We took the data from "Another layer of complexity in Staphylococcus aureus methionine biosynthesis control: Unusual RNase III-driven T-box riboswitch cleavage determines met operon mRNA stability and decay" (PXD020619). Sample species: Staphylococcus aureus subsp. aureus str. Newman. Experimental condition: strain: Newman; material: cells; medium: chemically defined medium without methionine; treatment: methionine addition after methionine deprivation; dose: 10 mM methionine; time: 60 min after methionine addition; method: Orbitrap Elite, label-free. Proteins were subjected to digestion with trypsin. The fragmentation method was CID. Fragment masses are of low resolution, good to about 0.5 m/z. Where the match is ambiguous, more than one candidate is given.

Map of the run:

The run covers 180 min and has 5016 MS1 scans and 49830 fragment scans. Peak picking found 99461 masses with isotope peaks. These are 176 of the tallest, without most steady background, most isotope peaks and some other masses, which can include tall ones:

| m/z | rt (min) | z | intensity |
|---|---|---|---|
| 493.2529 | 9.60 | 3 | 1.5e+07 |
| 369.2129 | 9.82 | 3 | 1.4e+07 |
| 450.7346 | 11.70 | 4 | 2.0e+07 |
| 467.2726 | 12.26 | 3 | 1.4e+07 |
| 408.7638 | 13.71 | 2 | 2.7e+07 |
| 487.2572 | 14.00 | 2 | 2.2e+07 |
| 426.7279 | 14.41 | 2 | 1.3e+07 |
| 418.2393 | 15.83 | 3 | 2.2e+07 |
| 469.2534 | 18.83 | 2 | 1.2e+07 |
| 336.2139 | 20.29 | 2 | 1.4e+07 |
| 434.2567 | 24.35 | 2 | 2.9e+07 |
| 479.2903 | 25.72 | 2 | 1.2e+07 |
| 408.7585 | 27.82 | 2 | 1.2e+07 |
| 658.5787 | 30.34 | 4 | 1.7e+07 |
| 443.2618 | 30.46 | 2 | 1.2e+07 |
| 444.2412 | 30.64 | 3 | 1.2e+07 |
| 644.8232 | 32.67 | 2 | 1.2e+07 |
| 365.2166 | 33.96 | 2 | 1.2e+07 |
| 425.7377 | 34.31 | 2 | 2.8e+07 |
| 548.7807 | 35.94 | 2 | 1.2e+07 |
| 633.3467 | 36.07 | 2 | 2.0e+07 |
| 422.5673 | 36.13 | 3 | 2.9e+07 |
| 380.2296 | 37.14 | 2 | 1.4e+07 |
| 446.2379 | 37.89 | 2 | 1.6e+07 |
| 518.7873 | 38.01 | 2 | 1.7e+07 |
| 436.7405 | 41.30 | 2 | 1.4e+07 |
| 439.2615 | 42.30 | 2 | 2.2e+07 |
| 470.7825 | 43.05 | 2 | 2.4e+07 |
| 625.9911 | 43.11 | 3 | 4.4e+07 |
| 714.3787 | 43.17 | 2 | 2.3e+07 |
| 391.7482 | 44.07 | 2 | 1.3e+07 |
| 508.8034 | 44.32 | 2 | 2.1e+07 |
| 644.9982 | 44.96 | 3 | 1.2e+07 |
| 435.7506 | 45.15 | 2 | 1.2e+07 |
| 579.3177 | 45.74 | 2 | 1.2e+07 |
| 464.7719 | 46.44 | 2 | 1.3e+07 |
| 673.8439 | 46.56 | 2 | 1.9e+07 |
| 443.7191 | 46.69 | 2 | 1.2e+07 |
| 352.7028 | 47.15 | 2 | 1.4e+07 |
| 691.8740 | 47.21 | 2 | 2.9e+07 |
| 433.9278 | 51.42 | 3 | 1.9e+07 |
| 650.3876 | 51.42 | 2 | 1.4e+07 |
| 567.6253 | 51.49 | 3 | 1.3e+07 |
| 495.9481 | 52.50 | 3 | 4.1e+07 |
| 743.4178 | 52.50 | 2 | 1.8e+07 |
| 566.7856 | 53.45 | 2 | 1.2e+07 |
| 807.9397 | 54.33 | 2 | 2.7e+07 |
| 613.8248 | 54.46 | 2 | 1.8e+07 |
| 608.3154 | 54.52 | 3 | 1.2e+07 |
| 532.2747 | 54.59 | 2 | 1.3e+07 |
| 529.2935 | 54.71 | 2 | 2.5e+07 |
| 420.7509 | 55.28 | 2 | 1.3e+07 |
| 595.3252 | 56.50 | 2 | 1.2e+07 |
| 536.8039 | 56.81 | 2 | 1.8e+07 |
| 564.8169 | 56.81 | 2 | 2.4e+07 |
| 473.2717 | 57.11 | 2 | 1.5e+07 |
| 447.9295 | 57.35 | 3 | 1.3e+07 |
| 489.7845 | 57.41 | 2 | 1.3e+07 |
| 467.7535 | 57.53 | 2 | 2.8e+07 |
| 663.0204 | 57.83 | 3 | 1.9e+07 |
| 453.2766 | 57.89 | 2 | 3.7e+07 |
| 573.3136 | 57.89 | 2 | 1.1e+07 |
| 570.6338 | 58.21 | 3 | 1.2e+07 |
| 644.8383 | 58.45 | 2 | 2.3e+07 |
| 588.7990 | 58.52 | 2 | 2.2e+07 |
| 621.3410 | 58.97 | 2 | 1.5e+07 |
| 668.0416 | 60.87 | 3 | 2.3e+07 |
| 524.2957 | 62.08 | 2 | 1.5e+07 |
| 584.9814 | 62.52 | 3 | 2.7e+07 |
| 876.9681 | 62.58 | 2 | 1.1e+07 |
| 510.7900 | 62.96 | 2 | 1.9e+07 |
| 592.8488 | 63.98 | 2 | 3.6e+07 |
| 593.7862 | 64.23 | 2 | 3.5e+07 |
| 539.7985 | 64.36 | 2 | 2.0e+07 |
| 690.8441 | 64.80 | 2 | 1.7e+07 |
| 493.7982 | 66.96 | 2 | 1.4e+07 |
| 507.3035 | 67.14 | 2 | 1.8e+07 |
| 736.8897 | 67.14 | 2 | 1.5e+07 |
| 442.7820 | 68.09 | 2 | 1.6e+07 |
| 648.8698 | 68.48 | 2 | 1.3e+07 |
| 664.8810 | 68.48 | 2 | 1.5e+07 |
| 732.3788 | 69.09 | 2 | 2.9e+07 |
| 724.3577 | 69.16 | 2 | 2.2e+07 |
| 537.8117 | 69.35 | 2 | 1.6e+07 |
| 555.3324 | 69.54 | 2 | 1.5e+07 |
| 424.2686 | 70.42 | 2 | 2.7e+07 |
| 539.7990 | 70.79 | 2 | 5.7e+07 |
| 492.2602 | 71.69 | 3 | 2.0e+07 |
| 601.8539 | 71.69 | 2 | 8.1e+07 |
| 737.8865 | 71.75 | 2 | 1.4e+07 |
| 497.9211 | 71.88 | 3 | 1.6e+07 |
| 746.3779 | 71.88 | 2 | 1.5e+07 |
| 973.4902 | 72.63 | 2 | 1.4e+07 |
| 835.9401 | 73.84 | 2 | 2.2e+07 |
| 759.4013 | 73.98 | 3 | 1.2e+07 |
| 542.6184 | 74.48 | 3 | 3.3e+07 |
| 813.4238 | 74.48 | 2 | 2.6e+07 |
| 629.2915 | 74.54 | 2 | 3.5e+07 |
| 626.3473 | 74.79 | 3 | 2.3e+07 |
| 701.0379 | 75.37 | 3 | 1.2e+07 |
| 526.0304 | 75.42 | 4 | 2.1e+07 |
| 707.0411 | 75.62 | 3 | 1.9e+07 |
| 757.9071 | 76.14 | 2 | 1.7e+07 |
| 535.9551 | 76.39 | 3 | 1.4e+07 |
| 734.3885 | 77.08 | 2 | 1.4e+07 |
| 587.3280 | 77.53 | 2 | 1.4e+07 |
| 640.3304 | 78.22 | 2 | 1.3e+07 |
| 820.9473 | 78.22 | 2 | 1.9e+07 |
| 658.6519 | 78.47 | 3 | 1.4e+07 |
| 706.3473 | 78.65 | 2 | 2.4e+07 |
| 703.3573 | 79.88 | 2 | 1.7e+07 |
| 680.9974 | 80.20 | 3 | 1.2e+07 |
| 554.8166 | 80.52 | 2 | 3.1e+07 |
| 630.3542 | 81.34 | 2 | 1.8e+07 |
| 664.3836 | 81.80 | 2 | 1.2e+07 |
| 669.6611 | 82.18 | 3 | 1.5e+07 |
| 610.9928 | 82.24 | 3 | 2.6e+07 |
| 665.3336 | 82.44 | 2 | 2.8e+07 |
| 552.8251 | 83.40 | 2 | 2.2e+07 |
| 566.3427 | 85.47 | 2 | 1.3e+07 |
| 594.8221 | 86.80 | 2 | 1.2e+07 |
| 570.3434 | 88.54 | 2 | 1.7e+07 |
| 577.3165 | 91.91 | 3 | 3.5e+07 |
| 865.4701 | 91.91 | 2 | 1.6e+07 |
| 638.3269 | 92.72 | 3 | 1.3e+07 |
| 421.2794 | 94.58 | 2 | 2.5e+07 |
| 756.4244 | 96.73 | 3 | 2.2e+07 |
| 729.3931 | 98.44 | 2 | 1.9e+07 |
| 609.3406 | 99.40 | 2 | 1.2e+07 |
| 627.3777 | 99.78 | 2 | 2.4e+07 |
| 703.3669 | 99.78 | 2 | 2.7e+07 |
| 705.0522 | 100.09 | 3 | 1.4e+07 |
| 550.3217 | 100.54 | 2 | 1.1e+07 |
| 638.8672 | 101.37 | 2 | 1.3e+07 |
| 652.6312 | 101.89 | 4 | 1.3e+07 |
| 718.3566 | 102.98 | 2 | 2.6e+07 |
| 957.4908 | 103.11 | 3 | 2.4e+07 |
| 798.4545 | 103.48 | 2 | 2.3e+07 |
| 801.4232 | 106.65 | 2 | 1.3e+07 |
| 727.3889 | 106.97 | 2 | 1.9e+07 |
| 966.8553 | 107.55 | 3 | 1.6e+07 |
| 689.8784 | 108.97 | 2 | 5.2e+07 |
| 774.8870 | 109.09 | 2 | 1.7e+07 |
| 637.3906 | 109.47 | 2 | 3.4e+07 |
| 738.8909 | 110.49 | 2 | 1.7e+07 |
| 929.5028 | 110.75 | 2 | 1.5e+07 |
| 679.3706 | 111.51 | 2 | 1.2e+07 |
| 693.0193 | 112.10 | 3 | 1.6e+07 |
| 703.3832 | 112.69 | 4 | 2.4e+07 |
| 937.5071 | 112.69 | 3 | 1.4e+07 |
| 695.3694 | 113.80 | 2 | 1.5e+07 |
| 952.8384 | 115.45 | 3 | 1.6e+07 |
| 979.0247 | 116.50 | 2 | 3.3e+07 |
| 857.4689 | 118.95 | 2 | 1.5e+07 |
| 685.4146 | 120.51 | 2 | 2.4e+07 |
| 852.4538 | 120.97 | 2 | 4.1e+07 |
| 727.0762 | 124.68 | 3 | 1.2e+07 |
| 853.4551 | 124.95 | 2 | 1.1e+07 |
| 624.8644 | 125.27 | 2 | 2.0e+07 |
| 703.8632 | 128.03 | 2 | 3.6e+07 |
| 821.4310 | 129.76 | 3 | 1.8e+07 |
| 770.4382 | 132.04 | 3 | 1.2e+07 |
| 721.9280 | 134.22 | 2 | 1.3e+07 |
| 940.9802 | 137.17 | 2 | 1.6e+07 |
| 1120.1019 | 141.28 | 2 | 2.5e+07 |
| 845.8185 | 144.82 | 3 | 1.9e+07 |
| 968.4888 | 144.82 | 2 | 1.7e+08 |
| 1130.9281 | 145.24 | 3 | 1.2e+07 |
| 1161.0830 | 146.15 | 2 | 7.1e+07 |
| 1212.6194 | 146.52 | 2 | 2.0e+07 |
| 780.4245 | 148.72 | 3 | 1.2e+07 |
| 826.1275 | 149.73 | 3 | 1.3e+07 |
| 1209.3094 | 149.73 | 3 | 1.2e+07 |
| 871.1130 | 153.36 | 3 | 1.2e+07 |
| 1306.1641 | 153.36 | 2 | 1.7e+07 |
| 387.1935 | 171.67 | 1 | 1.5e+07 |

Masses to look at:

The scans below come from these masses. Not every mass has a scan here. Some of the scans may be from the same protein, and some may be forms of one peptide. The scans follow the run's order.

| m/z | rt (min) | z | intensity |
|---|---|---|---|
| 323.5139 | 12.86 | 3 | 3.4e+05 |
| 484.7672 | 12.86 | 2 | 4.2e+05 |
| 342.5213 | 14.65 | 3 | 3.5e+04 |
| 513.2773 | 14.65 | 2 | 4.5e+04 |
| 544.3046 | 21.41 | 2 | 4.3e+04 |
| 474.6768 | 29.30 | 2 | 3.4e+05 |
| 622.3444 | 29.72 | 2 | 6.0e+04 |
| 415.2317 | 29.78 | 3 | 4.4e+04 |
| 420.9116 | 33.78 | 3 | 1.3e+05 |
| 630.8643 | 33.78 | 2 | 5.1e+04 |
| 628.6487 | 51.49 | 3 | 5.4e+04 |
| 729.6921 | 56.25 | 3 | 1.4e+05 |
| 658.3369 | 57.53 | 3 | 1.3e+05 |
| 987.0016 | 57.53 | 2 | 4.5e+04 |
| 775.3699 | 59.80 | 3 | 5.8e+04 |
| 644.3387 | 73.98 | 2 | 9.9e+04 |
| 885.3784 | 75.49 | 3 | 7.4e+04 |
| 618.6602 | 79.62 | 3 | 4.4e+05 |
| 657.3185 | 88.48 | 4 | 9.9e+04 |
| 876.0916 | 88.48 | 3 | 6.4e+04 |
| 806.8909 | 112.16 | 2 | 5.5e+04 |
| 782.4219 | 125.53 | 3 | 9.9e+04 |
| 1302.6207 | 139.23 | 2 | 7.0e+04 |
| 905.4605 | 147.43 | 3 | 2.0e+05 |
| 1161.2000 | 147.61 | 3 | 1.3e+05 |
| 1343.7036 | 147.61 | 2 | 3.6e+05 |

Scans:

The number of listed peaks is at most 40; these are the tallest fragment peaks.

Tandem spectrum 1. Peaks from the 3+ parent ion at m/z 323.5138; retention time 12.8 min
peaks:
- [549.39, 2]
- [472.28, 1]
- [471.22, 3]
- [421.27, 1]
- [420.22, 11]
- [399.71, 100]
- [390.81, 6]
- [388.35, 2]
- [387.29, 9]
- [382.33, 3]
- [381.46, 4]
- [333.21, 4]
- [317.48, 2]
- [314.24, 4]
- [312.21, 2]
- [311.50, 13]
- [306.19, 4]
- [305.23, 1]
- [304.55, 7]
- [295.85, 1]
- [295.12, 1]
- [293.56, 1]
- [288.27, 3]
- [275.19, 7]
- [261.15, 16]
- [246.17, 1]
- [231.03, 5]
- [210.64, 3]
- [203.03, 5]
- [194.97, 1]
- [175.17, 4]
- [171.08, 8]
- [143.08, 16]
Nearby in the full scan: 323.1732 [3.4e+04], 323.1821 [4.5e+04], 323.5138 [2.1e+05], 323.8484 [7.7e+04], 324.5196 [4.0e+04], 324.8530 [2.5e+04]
Peptide: GLGHAISSAR
Confidence: 0.99
Interpreted peaks: 143.08 = a2; 171.08 = b2; 175.17 = y1; 261.15 = y8-H2O^3 or y8-NH3^3; 275.19 = b6^2; 333.21 = y3; 399.71 = y8^2; 420.22 = y4; 421.27 = y4 M+1

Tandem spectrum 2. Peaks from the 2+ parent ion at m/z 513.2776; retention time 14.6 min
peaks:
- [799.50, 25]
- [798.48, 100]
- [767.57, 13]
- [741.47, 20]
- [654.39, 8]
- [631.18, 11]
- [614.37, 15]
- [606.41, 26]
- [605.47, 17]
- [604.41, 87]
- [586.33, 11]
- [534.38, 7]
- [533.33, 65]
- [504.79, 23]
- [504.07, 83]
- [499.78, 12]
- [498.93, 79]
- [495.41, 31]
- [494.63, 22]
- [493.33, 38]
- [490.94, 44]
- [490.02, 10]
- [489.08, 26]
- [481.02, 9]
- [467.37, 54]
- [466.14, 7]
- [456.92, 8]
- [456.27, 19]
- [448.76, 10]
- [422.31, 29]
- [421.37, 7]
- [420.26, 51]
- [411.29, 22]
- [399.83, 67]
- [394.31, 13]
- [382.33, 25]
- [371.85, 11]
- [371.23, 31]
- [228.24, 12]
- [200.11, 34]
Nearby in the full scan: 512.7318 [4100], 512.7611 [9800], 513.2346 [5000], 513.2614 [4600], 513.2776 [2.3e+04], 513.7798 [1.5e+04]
Relative to scan 1, the neutral mass is about 57.02 Da heavier. Recurring here: that scan's y4 and y8^2. Moved by the same mass: that scan's b2 to 228.24.
Peptide: (+57.02)-GLGHAISSAR
Confidence: 0.85
Interpreted peaks: 200.11 = a2; 228.24 = b2; 371.23 = y7^2; 394.31 = a4; 399.83 = y8^2; 420.26 = y4; 421.37 = y4 M+1; 422.31 = b4; 456.27 = y9^2; 493.33 = b5; 504.07 = precursor-H2O^2; 533.33 = y5; 534.38 = y5 M+1; 604.41 = y6; 605.47 = y6 M+1; 606.41 = b6; 741.47 = y7; 798.48 = y8; 799.50 = y8 M+1

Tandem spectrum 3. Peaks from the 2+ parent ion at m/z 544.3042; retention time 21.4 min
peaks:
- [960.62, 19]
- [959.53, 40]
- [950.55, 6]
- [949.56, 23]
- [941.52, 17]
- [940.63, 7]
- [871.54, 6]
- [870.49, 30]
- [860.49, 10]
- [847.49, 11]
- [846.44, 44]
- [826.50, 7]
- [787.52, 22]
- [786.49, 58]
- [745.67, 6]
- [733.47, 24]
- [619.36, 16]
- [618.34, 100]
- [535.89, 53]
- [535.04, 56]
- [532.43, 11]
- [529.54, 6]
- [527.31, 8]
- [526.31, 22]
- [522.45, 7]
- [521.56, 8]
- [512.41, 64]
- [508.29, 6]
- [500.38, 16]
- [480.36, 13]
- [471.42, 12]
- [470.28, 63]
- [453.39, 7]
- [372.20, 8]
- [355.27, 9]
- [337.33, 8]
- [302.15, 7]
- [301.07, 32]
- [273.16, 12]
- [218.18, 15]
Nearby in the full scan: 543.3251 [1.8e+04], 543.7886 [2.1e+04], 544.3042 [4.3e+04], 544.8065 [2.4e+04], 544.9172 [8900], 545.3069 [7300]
Peptide: KLIDPSSEAK
Confidence: 0.99
Interpreted peaks: 218.18 = y2; 337.33 = b3-H2O; 355.27 = b3; 453.39 = b4-NH3; 470.28 = b4; 471.42 = b4 M+1; 480.36 = y9^2; 535.04 = precursor-H2O^2; 618.34 = y6; 619.36 = y6 M+1; 733.47 = y7; 846.44 = y8; 847.49 = y8 M+1; 870.49 = b8; 871.54 = b8 M+1; 941.52 = b9; 959.53 = y9; 960.62 = y9 M+1

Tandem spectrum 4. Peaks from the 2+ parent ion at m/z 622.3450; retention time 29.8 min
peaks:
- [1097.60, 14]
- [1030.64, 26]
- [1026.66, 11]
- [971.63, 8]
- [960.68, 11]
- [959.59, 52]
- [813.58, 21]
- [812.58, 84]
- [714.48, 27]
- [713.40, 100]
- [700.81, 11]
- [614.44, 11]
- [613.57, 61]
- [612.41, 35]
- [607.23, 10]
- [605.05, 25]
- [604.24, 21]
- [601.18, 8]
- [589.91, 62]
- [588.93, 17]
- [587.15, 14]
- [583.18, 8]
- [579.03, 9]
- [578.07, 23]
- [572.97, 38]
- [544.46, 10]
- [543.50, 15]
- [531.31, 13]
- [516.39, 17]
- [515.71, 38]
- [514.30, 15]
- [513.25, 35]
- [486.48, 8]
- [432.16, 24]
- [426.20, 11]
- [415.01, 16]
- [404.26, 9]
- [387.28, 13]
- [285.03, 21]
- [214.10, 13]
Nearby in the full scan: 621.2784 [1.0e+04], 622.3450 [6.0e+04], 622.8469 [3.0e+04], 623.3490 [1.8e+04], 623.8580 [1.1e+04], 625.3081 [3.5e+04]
Peptide: VNAFVTVSHAAK
Confidence: 0.99
Interpreted peaks: 214.10 = b2; 285.03 = b3; 404.26 = a4; 426.20 = y4; 432.16 = b4; 513.25 = y5; 515.71 = y10^2; 531.31 = b5; 572.97 = y11^2; 612.41 = y6; 613.57 = precursor-H2O^2; 713.40 = y7; 714.48 = y7 M+1; 812.58 = y8; 813.58 = y8 M+1; 959.59 = y9; 960.68 = y9 M+1; 1026.66 = b10; 1030.64 = y10; 1097.60 = b11

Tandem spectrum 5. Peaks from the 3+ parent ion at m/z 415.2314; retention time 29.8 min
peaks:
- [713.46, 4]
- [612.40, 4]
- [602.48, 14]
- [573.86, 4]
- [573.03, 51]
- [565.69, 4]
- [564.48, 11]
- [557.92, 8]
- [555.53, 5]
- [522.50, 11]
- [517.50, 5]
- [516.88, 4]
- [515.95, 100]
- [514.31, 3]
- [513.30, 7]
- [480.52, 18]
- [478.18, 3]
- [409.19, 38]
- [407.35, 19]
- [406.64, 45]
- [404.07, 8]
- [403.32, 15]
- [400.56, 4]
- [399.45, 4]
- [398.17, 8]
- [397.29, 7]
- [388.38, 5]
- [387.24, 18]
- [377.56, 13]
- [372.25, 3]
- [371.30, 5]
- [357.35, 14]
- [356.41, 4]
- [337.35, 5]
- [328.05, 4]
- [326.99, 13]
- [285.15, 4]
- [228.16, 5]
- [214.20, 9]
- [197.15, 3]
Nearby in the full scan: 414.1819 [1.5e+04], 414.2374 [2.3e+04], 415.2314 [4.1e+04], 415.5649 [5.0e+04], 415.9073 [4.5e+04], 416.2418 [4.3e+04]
Same neutral mass as scan 4, at another charge and at about the same time. Recurring here: that scan's b2, b3, y6, y10^2 and y11^2.
Peptide: VNAFVTVSHAAK
Confidence: 0.99
Interpreted peaks: 197.15 = b2-NH3; 214.20 = b2; 285.15 = b3; 357.35 = y7^2 or b7-H2O^2; 406.64 = y8^2; 480.52 = y9^2; 515.95 = y10^2; 573.03 = y11^2; 612.40 = y6

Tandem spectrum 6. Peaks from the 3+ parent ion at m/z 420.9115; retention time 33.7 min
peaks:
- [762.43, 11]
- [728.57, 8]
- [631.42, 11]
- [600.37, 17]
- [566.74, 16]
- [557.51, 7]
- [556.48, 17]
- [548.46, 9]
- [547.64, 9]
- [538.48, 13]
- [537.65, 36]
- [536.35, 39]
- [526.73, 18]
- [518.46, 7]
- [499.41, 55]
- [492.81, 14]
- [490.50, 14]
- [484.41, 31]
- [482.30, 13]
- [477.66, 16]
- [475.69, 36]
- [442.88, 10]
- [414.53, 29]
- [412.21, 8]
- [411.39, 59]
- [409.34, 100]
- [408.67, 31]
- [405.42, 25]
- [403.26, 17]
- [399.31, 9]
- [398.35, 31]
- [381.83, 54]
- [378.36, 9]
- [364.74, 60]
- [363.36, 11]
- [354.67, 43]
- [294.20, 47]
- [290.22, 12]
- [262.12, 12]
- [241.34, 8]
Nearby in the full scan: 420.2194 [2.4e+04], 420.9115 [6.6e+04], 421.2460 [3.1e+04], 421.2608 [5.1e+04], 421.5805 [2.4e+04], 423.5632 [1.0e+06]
Peptide: KKLEPEIEFK
Confidence: 0.99
Interpreted peaks: 241.34 = b4-H2O^2; 294.20 = y2; 363.36 = b6^2; 378.36 = y9^3; 381.83 = y6^2; 482.30 = b4-NH3; 484.41 = b8^2; 499.41 = b4; 518.46 = y4-H2O; 536.35 = y4; 566.74 = y9^2; 762.43 = y6

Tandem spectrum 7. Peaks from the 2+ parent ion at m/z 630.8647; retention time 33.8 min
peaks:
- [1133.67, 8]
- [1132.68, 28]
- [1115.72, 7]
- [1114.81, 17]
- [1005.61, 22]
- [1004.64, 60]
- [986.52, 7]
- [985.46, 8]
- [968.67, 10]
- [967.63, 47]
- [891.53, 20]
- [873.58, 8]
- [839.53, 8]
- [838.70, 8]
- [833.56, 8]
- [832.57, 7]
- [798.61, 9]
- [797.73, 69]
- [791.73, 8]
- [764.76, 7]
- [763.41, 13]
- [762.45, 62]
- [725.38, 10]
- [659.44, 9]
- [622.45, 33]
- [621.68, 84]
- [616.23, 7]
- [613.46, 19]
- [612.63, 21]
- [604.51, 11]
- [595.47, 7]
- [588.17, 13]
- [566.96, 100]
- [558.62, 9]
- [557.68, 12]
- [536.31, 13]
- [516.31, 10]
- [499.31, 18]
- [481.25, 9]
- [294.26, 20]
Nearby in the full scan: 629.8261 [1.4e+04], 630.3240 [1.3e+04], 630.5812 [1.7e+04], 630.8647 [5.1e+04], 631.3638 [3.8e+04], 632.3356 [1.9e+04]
Same neutral mass as scan 6, at another charge and at about the same time. The peaks in common include that scan's b4, y2, y4, y6 and y9^2.
Peptide: KKLEPEIEFK
Confidence: 0.99
Interpreted peaks: 294.26 = y2; 481.25 = b4-H2O; 499.31 = b4; 536.31 = y4; 566.96 = y9^2; 621.68 = precursor-H2O^2; 725.38 = b6; 762.45 = y6; 763.41 = y6 M+1; 838.70 = b7; 873.58 = y7-H2O; 891.53 = y7; 967.63 = b8; 968.67 = b8 M+1; 1004.64 = y8; 1005.61 = y8 M+1; 1114.81 = b9; 1132.68 = y9; 1133.67 = y9 M+1

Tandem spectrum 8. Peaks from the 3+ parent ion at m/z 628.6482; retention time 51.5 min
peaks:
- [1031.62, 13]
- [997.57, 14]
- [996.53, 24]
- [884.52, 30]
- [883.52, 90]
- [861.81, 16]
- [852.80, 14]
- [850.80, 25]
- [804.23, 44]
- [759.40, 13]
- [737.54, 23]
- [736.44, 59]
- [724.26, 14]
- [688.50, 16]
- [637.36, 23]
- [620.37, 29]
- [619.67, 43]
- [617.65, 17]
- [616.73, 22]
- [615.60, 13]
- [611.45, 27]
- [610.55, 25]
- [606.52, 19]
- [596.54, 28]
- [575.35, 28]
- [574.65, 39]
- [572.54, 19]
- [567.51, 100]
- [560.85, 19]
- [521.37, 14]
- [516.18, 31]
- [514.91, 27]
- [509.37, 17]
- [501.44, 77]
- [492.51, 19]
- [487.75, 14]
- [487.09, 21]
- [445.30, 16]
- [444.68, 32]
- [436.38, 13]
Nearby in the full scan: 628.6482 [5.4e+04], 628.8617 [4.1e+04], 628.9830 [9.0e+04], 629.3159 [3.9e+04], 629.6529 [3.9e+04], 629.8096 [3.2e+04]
Peptide: YNDKTHEIFVQTNFK
Confidence: 0.99
Interpreted peaks: 444.68 = b7^2; 501.44 = b8^2; 509.37 = y4; 521.37 = b4; 574.65 = y14^3 or b9^2; 620.37 = y5-NH3; 637.36 = y5; 688.50 = b11^2; 736.44 = y6; 737.54 = y6 M+1; 759.40 = b6; 804.23 = y13^2; 883.52 = y7; 884.52 = y7 M+1; 996.53 = y8; 997.57 = y8 M+1

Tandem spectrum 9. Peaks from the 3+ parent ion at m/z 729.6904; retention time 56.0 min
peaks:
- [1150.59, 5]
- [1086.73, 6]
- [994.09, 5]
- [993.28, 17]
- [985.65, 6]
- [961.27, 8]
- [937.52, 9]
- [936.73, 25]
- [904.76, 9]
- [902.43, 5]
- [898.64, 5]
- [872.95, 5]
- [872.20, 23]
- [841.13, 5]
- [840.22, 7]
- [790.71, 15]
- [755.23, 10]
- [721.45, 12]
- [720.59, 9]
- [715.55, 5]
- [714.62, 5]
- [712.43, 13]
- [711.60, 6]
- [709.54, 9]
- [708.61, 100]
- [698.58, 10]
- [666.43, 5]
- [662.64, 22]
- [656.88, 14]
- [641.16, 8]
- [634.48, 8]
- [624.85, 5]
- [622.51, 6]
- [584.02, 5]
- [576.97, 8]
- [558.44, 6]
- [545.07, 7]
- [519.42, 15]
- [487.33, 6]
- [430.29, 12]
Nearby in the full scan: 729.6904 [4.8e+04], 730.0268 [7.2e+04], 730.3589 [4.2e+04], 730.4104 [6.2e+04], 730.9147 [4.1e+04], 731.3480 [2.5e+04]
Peptide: TTIEYALKDDSM(+15.99)REELTR
Confidence: 0.99
Interpreted peaks: 519.42 = y8^2; 576.97 = y9^2; 624.85 = y15^3; 634.48 = y10^2; 662.64 = y16^3; 698.58 = y11^2; 755.23 = y12^2; 790.71 = y13^2; 872.20 = y14^2; 902.43 = b8-H2O; 936.73 = y15^2; 993.28 = y16^2; 1150.59 = b10

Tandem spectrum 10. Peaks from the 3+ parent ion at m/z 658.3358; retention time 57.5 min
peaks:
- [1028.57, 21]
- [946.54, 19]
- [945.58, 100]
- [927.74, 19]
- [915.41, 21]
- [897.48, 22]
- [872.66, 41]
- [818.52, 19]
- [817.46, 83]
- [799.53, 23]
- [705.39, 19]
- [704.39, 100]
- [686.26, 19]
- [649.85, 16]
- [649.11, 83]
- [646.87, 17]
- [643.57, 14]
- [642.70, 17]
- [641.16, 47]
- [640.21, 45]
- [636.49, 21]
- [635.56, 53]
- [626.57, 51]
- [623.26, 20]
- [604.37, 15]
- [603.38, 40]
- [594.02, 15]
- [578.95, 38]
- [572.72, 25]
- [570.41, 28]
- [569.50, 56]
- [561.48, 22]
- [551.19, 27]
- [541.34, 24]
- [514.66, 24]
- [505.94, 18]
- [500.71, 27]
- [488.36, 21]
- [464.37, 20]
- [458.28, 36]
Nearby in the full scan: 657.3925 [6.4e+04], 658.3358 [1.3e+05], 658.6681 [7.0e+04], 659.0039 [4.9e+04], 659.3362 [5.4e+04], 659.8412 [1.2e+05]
Peptide: TQKEGAGNEIQLTDAIER
Confidence: 0.90
Interpreted peaks: 458.28 = b9^2; 488.36 = y4; 505.94 = b10-H2O^2; 514.66 = b10^2; 578.95 = b11^2; 603.38 = y5; 604.37 = y5 M+1; 635.56 = b12^2; 704.39 = y6; 705.39 = y6 M+1; 799.53 = y15-H2O^2 or y7-H2O; 817.46 = y7; 818.52 = y7 M+1; 872.66 = y16^2; 897.48 = b9-H2O; 915.41 = b9; 945.58 = y8; 946.54 = y8 M+1; 1028.57 = b10

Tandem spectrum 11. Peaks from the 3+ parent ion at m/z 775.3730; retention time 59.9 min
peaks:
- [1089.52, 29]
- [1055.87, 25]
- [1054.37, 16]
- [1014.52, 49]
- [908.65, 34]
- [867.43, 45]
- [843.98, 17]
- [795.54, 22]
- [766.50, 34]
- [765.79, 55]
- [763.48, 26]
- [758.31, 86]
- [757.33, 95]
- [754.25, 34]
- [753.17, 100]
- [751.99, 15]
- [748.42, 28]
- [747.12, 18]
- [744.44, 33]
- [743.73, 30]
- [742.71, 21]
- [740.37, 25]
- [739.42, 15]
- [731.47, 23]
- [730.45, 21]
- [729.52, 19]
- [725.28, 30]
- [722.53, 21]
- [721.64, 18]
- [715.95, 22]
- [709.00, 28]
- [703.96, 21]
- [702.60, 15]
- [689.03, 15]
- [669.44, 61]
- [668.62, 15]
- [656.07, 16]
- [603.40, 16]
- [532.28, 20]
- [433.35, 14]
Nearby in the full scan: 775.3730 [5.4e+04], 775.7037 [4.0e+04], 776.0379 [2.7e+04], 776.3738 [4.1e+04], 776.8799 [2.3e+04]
Peptide: LTGAKPAGVIC(+57.02)EIM(+15.99)NDDGTM(+15.99)AK
Confidence: 0.90
Interpreted peaks: 656.07 = b13^2; 709.00 = y12^2; 729.52 = b14^2; 765.79 = y13^2; 795.54 = b9; 867.43 = y8; 908.65 = b10; 1014.52 = y9; 1054.37 = b20^2; 1055.87 = y20^2; 1089.52 = b21^2

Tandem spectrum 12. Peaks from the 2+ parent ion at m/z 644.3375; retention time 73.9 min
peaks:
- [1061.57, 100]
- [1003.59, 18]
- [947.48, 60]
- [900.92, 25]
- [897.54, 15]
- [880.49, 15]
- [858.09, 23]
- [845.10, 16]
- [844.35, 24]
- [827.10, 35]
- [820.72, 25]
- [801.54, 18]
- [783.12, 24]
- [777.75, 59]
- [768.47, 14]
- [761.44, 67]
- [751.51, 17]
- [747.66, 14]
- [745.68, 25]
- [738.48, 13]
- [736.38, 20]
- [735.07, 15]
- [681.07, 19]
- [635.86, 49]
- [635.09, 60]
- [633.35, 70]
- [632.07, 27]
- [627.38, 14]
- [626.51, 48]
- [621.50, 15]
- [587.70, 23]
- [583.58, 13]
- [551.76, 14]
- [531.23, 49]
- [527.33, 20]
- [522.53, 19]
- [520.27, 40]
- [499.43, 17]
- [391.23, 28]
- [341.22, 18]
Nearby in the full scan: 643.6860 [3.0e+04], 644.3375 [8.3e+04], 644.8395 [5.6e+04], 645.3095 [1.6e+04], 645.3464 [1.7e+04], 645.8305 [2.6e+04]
Peptide: ILNWQIESER
Confidence: 0.99
Interpreted peaks: 341.22 = b3; 391.23 = y3; 499.43 = a4; 520.27 = y4; 527.33 = b4; 531.23 = y8^2; 633.35 = y5; 635.09 = precursor-H2O^2; 751.51 = b6-NH3; 761.44 = y6; 768.47 = b6; 880.49 = b7-NH3; 897.54 = b7; 947.48 = y7; 1061.57 = y8

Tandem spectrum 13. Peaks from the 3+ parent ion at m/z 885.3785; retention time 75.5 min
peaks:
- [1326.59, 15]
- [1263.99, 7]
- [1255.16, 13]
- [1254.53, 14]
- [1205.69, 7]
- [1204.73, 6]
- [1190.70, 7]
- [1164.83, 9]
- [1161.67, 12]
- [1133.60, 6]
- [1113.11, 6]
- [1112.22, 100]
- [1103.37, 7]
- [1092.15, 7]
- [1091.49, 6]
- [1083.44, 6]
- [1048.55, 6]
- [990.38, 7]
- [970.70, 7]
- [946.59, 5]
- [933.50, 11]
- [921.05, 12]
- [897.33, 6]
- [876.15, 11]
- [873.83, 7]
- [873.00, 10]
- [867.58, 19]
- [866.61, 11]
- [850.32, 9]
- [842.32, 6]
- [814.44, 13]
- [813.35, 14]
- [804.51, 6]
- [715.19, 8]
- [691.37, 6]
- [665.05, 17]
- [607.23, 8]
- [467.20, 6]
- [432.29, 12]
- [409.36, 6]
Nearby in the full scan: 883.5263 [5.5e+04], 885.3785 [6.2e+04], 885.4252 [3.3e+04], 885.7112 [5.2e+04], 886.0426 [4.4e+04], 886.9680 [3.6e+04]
Peptide: M(+15.99)NND(-18.01)NQVYAYDFEGERYDVGEK
Confidence: 0.35
Interpreted peaks: 432.29 = y4; 665.05 = y11^2; 715.19 = b6; 866.61 = y7; 921.05 = y15^2; 970.70 = y16^2; 1048.55 = b9; 1091.49 = y18^2; 1112.22 = b18^2; 1161.67 = b19^2; 1254.53 = b21^2 or y21^2; 1326.59 = b11

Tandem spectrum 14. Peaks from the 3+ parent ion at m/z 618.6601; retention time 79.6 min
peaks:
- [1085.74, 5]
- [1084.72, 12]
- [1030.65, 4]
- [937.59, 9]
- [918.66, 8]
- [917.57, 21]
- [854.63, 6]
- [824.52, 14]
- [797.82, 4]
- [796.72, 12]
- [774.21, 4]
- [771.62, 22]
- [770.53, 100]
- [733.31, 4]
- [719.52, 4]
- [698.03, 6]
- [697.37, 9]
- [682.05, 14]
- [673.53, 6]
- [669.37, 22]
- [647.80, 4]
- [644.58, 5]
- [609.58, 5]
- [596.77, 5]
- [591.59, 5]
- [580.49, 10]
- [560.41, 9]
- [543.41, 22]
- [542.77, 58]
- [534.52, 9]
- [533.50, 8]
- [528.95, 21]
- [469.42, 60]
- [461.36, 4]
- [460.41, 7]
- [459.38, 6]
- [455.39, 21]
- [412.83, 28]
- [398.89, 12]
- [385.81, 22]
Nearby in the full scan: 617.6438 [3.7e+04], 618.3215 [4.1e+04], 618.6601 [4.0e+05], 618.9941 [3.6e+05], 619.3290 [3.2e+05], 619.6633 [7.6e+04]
Peptide: DFNRPGHLFPLVAQDK
Confidence: 0.99
Interpreted peaks: 385.81 = y7^2; 412.83 = b7^2; 459.38 = y8^2; 460.41 = b8-H2O^2; 469.42 = b8^2; 533.50 = b4; 542.77 = b9^2; 560.41 = y5; 580.49 = y15^3; 591.59 = b10^2; 669.37 = b6-H2O; 673.53 = y6; 697.37 = b12^2; 770.53 = y7; 771.62 = y7 M+1; 796.72 = y14^2; 824.52 = b7; 854.63 = b15^2; 917.57 = y8; 918.66 = y8 M+1; 937.59 = b8; 1030.65 = y9; 1084.72 = b9; 1085.74 = b9 M+1

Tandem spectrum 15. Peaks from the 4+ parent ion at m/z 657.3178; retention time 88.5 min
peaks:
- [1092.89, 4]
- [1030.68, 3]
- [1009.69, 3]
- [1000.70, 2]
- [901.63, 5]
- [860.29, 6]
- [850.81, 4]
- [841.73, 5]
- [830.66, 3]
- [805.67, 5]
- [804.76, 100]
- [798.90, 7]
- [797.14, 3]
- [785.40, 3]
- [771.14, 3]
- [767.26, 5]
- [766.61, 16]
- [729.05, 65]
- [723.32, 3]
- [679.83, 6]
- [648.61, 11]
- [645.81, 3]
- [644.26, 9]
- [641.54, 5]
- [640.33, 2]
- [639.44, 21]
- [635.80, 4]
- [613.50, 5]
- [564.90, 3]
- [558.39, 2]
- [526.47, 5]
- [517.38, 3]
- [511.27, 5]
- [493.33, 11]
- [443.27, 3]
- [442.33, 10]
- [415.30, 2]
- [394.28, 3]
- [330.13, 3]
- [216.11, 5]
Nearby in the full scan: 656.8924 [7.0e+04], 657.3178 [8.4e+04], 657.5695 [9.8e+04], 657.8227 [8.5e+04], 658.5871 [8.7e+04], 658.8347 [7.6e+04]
Peptide: SQNIFTEDVANKLDEHNIYYGR
Confidence: 0.99
Interpreted peaks: 216.11 = b2; 330.13 = b3; 558.39 = y4; 729.05 = y18^3; 766.61 = y19^3; 785.40 = y6; 797.14 = y13^2; 804.76 = y20^3

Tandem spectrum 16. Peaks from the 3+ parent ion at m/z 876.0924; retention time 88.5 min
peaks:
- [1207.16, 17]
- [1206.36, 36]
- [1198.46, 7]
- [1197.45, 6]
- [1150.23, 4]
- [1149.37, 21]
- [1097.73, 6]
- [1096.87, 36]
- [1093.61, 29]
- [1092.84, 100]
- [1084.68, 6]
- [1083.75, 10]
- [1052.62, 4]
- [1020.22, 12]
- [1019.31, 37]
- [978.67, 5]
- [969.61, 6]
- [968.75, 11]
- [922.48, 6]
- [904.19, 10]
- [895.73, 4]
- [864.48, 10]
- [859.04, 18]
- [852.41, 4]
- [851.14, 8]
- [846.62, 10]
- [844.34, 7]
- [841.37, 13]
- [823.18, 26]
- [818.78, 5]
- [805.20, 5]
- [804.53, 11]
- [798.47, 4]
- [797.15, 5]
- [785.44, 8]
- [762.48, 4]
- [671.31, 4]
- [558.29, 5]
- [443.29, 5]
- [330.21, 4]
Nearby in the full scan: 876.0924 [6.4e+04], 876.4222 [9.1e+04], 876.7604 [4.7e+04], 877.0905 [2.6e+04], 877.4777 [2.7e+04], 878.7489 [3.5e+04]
The same neutral mass as scan 15, in a different charge state and at about the same time. Recurring here: that scan's b3, y4, y6, y13^2 and y20^3.
Peptide: SQNIFTEDVANKLDEHNIYYGR
Confidence: 0.99
Interpreted peaks: 330.21 = b3; 443.29 = b4; 558.29 = y4; 671.31 = y5; 785.44 = y6; 797.15 = y13^2; 804.53 = y20^3; 846.62 = y14^2; 904.19 = y15^2; 922.48 = y7; 968.75 = y16^2; 978.67 = b17^2; 1019.31 = y17^2; 1083.75 = y18-H2O^2; 1092.84 = y18^2; 1149.37 = y19^2 or y9-NH3; 1206.36 = y20^2

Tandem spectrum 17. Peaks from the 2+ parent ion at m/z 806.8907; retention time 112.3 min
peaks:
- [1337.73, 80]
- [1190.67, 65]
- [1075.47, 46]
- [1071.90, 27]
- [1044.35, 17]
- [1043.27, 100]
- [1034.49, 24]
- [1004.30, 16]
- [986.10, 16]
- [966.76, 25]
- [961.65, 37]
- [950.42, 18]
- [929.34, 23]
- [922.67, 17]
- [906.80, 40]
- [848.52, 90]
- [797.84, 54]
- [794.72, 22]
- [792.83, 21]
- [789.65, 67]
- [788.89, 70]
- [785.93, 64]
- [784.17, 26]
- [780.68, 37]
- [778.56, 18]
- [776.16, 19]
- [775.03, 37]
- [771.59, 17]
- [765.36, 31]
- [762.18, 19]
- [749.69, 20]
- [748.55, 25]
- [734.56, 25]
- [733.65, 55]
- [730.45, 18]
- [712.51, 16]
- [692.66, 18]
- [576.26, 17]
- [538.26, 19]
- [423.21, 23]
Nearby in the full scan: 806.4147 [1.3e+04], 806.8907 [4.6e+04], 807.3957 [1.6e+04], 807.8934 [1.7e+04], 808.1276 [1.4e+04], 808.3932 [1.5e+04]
Peptide: M(+15.99)QFDNIDSALMALK
Confidence: 0.90
Interpreted peaks: 423.21 = b3; 538.26 = b4; 733.65 = y13^2 or y7; 765.36 = b6; 797.84 = precursor-H2O^2; 848.52 = y8; 950.42 = b8-NH3; 961.65 = y9; 1075.47 = y10; 1190.67 = y11; 1337.73 = y12

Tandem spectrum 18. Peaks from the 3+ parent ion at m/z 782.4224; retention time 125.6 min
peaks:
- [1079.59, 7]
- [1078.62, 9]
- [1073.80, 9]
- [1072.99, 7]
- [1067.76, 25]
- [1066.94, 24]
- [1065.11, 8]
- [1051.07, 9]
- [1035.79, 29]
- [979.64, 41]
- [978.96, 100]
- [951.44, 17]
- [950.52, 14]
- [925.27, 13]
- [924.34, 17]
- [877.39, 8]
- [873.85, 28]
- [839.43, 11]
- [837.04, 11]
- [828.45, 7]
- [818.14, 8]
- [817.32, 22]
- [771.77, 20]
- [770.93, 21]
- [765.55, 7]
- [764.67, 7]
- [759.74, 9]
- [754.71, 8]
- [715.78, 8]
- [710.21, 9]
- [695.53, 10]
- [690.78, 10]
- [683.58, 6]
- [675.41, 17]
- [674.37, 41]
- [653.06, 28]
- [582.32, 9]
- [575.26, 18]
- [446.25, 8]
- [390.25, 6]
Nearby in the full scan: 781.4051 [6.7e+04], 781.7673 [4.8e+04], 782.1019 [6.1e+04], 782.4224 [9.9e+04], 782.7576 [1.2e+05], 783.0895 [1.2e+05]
Peptide: EM(+15.99)LPILDKPTIQYIVEEAAR
Confidence: 0.99
Interpreted peaks: 390.25 = b3; 446.25 = y4; 575.26 = y5; 582.32 = b5-H2O; 653.06 = y17^3; 674.37 = y6; 675.41 = y6 M+1; 690.78 = y18^3; 695.53 = y12^2 or b6-H2O; 759.74 = y13^2; 770.93 = b13-H2O^2; 817.32 = y14^2; 828.45 = b7; 873.85 = y15^2; 950.52 = y8; 978.96 = y17^2; 1078.62 = y9; 1079.59 = y9 M+1

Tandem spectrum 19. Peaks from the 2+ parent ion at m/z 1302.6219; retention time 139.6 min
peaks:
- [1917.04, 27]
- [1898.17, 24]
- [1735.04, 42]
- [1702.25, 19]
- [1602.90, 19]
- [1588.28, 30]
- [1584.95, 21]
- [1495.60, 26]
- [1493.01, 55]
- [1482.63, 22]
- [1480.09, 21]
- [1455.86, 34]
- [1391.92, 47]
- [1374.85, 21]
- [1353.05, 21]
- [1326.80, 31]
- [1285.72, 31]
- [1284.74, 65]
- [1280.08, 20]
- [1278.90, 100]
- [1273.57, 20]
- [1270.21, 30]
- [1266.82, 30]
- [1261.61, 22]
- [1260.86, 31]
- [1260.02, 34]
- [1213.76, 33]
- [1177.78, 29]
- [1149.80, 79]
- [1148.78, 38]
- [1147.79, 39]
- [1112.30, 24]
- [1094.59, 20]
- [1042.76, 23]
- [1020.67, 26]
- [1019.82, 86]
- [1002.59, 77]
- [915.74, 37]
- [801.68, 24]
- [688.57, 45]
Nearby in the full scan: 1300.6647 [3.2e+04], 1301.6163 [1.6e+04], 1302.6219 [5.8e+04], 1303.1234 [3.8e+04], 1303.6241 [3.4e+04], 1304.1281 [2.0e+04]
Peptide: EYLDWYNQTLEFSNLSNNVVR
Confidence: 0.99
Interpreted peaks: 688.57 = y6; 801.68 = y7; 915.74 = y8; 1002.59 = y9; 1042.76 = y17^2; 1094.59 = b8-H2O; 1149.80 = y10; 1213.76 = b9; 1278.90 = y11; 1280.08 = y11 M+1; 1326.80 = b10; 1374.85 = y12-NH3; 1391.92 = y12; 1455.86 = b11; 1493.01 = y13; 1584.95 = b12-H2O; 1602.90 = b12; 1735.04 = y15; 1898.17 = y16; 1917.04 = b15

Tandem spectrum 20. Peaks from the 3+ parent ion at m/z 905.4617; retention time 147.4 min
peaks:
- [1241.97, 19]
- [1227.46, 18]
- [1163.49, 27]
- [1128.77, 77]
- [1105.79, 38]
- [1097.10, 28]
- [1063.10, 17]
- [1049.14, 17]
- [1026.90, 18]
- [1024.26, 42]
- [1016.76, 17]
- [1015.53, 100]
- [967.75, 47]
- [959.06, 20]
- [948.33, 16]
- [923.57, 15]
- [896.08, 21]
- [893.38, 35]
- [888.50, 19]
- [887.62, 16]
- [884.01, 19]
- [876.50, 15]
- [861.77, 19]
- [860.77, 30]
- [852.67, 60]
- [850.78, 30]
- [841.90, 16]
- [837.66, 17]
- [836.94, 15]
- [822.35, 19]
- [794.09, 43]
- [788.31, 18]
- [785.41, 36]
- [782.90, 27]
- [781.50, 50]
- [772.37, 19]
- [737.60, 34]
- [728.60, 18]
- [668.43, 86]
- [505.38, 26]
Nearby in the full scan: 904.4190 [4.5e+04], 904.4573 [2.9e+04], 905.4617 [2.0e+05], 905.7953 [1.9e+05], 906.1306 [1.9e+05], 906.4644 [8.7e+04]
Peptide: IDTPFKDNSLDNLIIYALYDQSR
Confidence: 0.90
Interpreted peaks: 505.38 = y4; 668.43 = y5; 728.60 = b13-H2O^2; 737.60 = b13^2; 781.50 = y6; 794.09 = b14^2; 850.78 = b15^2; 852.67 = y7; 967.75 = b17^2; 1015.53 = y8; 1024.26 = b18^2; 1105.79 = b19^2; 1128.77 = y9; 1163.49 = b20^2; 1227.46 = b21^2; 1241.97 = y10

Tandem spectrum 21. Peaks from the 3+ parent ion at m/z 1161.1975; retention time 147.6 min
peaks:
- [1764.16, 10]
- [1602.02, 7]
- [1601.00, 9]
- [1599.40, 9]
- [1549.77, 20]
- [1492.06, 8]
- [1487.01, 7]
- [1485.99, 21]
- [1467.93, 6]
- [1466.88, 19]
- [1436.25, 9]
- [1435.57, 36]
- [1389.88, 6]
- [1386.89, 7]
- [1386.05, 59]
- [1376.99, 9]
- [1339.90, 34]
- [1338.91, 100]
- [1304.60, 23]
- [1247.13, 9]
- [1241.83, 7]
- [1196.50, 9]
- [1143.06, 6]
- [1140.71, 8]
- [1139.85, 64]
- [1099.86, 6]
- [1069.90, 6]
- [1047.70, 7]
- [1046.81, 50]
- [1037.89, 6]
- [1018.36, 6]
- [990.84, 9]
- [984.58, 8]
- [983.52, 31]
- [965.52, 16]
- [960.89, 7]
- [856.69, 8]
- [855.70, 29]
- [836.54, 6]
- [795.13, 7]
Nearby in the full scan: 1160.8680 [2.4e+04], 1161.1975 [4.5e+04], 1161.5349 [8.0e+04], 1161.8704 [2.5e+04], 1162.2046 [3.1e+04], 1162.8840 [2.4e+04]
Peptide: ANVVDIVYDTIWGDSEDTVQ(+0.98)TEHVGEDTASSK
Confidence: 0.65
Interpreted peaks: 960.89 = y18^2; 1018.36 = y19^2; 1046.81 = y20^2 or b19^2; 1139.85 = y21^2; 1196.50 = y22^2; 1247.13 = y23^2; 1304.60 = y24^2; 1376.99 = y25-H2O^2; 1386.05 = y25^2; 1389.88 = b12; 1435.57 = y26^2; 1492.06 = y27^2; 1549.77 = y28^2; 1599.40 = y29^2

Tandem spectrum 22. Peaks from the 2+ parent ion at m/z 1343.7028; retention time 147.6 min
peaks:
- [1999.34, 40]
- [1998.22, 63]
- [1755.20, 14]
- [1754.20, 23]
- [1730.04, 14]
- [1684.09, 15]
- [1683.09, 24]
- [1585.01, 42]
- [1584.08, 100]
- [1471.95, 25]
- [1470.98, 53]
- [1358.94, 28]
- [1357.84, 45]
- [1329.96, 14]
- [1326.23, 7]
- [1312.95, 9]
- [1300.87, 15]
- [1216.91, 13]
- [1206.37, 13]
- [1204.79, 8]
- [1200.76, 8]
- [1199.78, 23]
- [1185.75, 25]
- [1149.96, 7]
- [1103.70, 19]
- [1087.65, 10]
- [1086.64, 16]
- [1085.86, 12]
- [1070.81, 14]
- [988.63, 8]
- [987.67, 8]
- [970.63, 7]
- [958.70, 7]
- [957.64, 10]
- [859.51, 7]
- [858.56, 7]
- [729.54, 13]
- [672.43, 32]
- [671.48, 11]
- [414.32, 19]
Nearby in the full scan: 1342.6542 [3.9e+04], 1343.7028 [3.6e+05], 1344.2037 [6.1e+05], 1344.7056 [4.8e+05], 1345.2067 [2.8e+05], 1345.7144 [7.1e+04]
Peptide: QFIGNEPFAVLLGDDIVESEVPAVK
Confidence: 0.99
Interpreted peaks: 414.32 = y4; 671.48 = b6-H2O; 672.43 = b6-NH3; 729.54 = y7; 858.56 = y8; 957.64 = y9; 958.70 = y9 M+1; 987.67 = b9-NH3; 1070.81 = y10; 1086.64 = b10-NH3; 1087.65 = b10-NH3 M+1; 1103.70 = b10; 1149.96 = y22^2; 1185.75 = y11; 1199.78 = b11-NH3; 1200.76 = b11-NH3 M+1; 1206.37 = y23^2; 1216.91 = b11; 1300.87 = y12; 1312.95 = b12-NH3; 1329.96 = b12; 1357.84 = y13; 1358.94 = y13 M+1; 1470.98 = y14; 1471.95 = y14 M+1; 1584.08 = y15; 1585.01 = y15 M+1; 1683.09 = y16; 1684.09 = y16 M+1; 1730.04 = b16; 1754.20 = y17; 1755.20 = y17 M+1; 1998.22 = y19; 1999.34 = y19 M+1

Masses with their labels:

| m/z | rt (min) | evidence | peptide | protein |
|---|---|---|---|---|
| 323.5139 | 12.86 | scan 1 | GLGHAISSAR | gtaB |
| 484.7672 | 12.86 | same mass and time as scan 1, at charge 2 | GLGHAISSAR | gtaB |
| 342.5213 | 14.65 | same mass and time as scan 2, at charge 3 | (+57.02)-GLGHAISSAR | gtaB |
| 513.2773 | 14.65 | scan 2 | (+57.02)-GLGHAISSAR | gtaB |
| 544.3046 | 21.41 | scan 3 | KLIDPSSEAK | ribBA |
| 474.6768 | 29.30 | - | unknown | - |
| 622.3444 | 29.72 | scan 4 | VNAFVTVSHAAK | capI |
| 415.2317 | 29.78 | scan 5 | VNAFVTVSHAAK | capI |
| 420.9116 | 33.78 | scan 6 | KKLEPEIEFK | ribBA |
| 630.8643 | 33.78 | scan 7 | KKLEPEIEFK | ribBA |
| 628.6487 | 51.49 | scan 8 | YNDKTHEIFVQTNFK | Uncharacterized protein (A0A0H3K982) |
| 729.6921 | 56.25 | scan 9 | TTIEYALKDDSM(+15.99)REELTR | gtaB |
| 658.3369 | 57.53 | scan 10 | TQKEGAGNEIQLTDAIER | gtaB |
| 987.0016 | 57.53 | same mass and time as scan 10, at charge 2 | TQKEGAGNEIQLTDAIER | gtaB |
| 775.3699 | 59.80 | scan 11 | LTGAKPAGVIC(+57.02)EIM(+15.99)NDDGTM(+15.99)AK | ribBA |
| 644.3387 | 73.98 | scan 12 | ILNWQIESER | capI |
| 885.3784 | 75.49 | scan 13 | M(+15.99)NND(-18.01)NQVYAYDFEGERYDVGEK (only a guess) | gtaB, if the peptide is right |
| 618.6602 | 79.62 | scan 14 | DFNRPGHLFPLVAQDK | ribBA |
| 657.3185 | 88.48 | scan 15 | SQNIFTEDVANKLDEHNIYYGR | Uncharacterized protein (A0A0H3K982) |
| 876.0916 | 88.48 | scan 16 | SQNIFTEDVANKLDEHNIYYGR | Uncharacterized protein (A0A0H3K982) |
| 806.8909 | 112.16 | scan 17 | M(+15.99)QFDNIDSALMALK | ribBA |
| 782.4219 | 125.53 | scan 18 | EM(+15.99)LPILDKPTIQYIVEEAAR | gtaB |
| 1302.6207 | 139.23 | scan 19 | EYLDWYNQTLEFSNLSNNVVR | Uncharacterized protein (A0A0H3K982) |
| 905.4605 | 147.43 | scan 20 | IDTPFKDNSLDNLIIYALYDQSR | Uncharacterized protein (A0A0H3K982) |
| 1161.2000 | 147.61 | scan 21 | ANVVDIVYDTIWGDSEDTVQ(+0.98)TEHVGEDTASSK (uncertain) | opuCA, if the peptide is right |
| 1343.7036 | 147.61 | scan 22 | QFIGNEPFAVLLGDDIVESEVPAVK | gtaB |

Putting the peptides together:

- Scans 1, 2, 9, 10, 18 and 22: 5 peptides of UTP--glucose-1-phosphate uridylyltransferase (gtaB, Q99RD4). These scans cover residues 28-47, 109-143, 219-236 and 264-281 of its 288 residues. Scan 13 may belong here too.
- Scans 3, 6, 7, 11, 14 and 17: 5 peptides of Riboflavin biosynthesis protein RibBA (ribBA, Q99TA0). These scans cover residues 1-14, 109-134, 152-173 and 199-208 of its 393 residues.
- Scans 4, 5 and 12: 2 peptides of Capsular polysaccharide biosynthesis protein CapI (capI, A0A0H3KA17). These scans cover residues 148-159 and 353-362 of its 369 residues.
- Scans 8, 15, 16, 19 and 20: 4 peptides of Uncharacterized protein (NWMN_1721, A0A0H3K982). These scans cover residues 12-55, 98-112 and 139-160 of its 262 residues.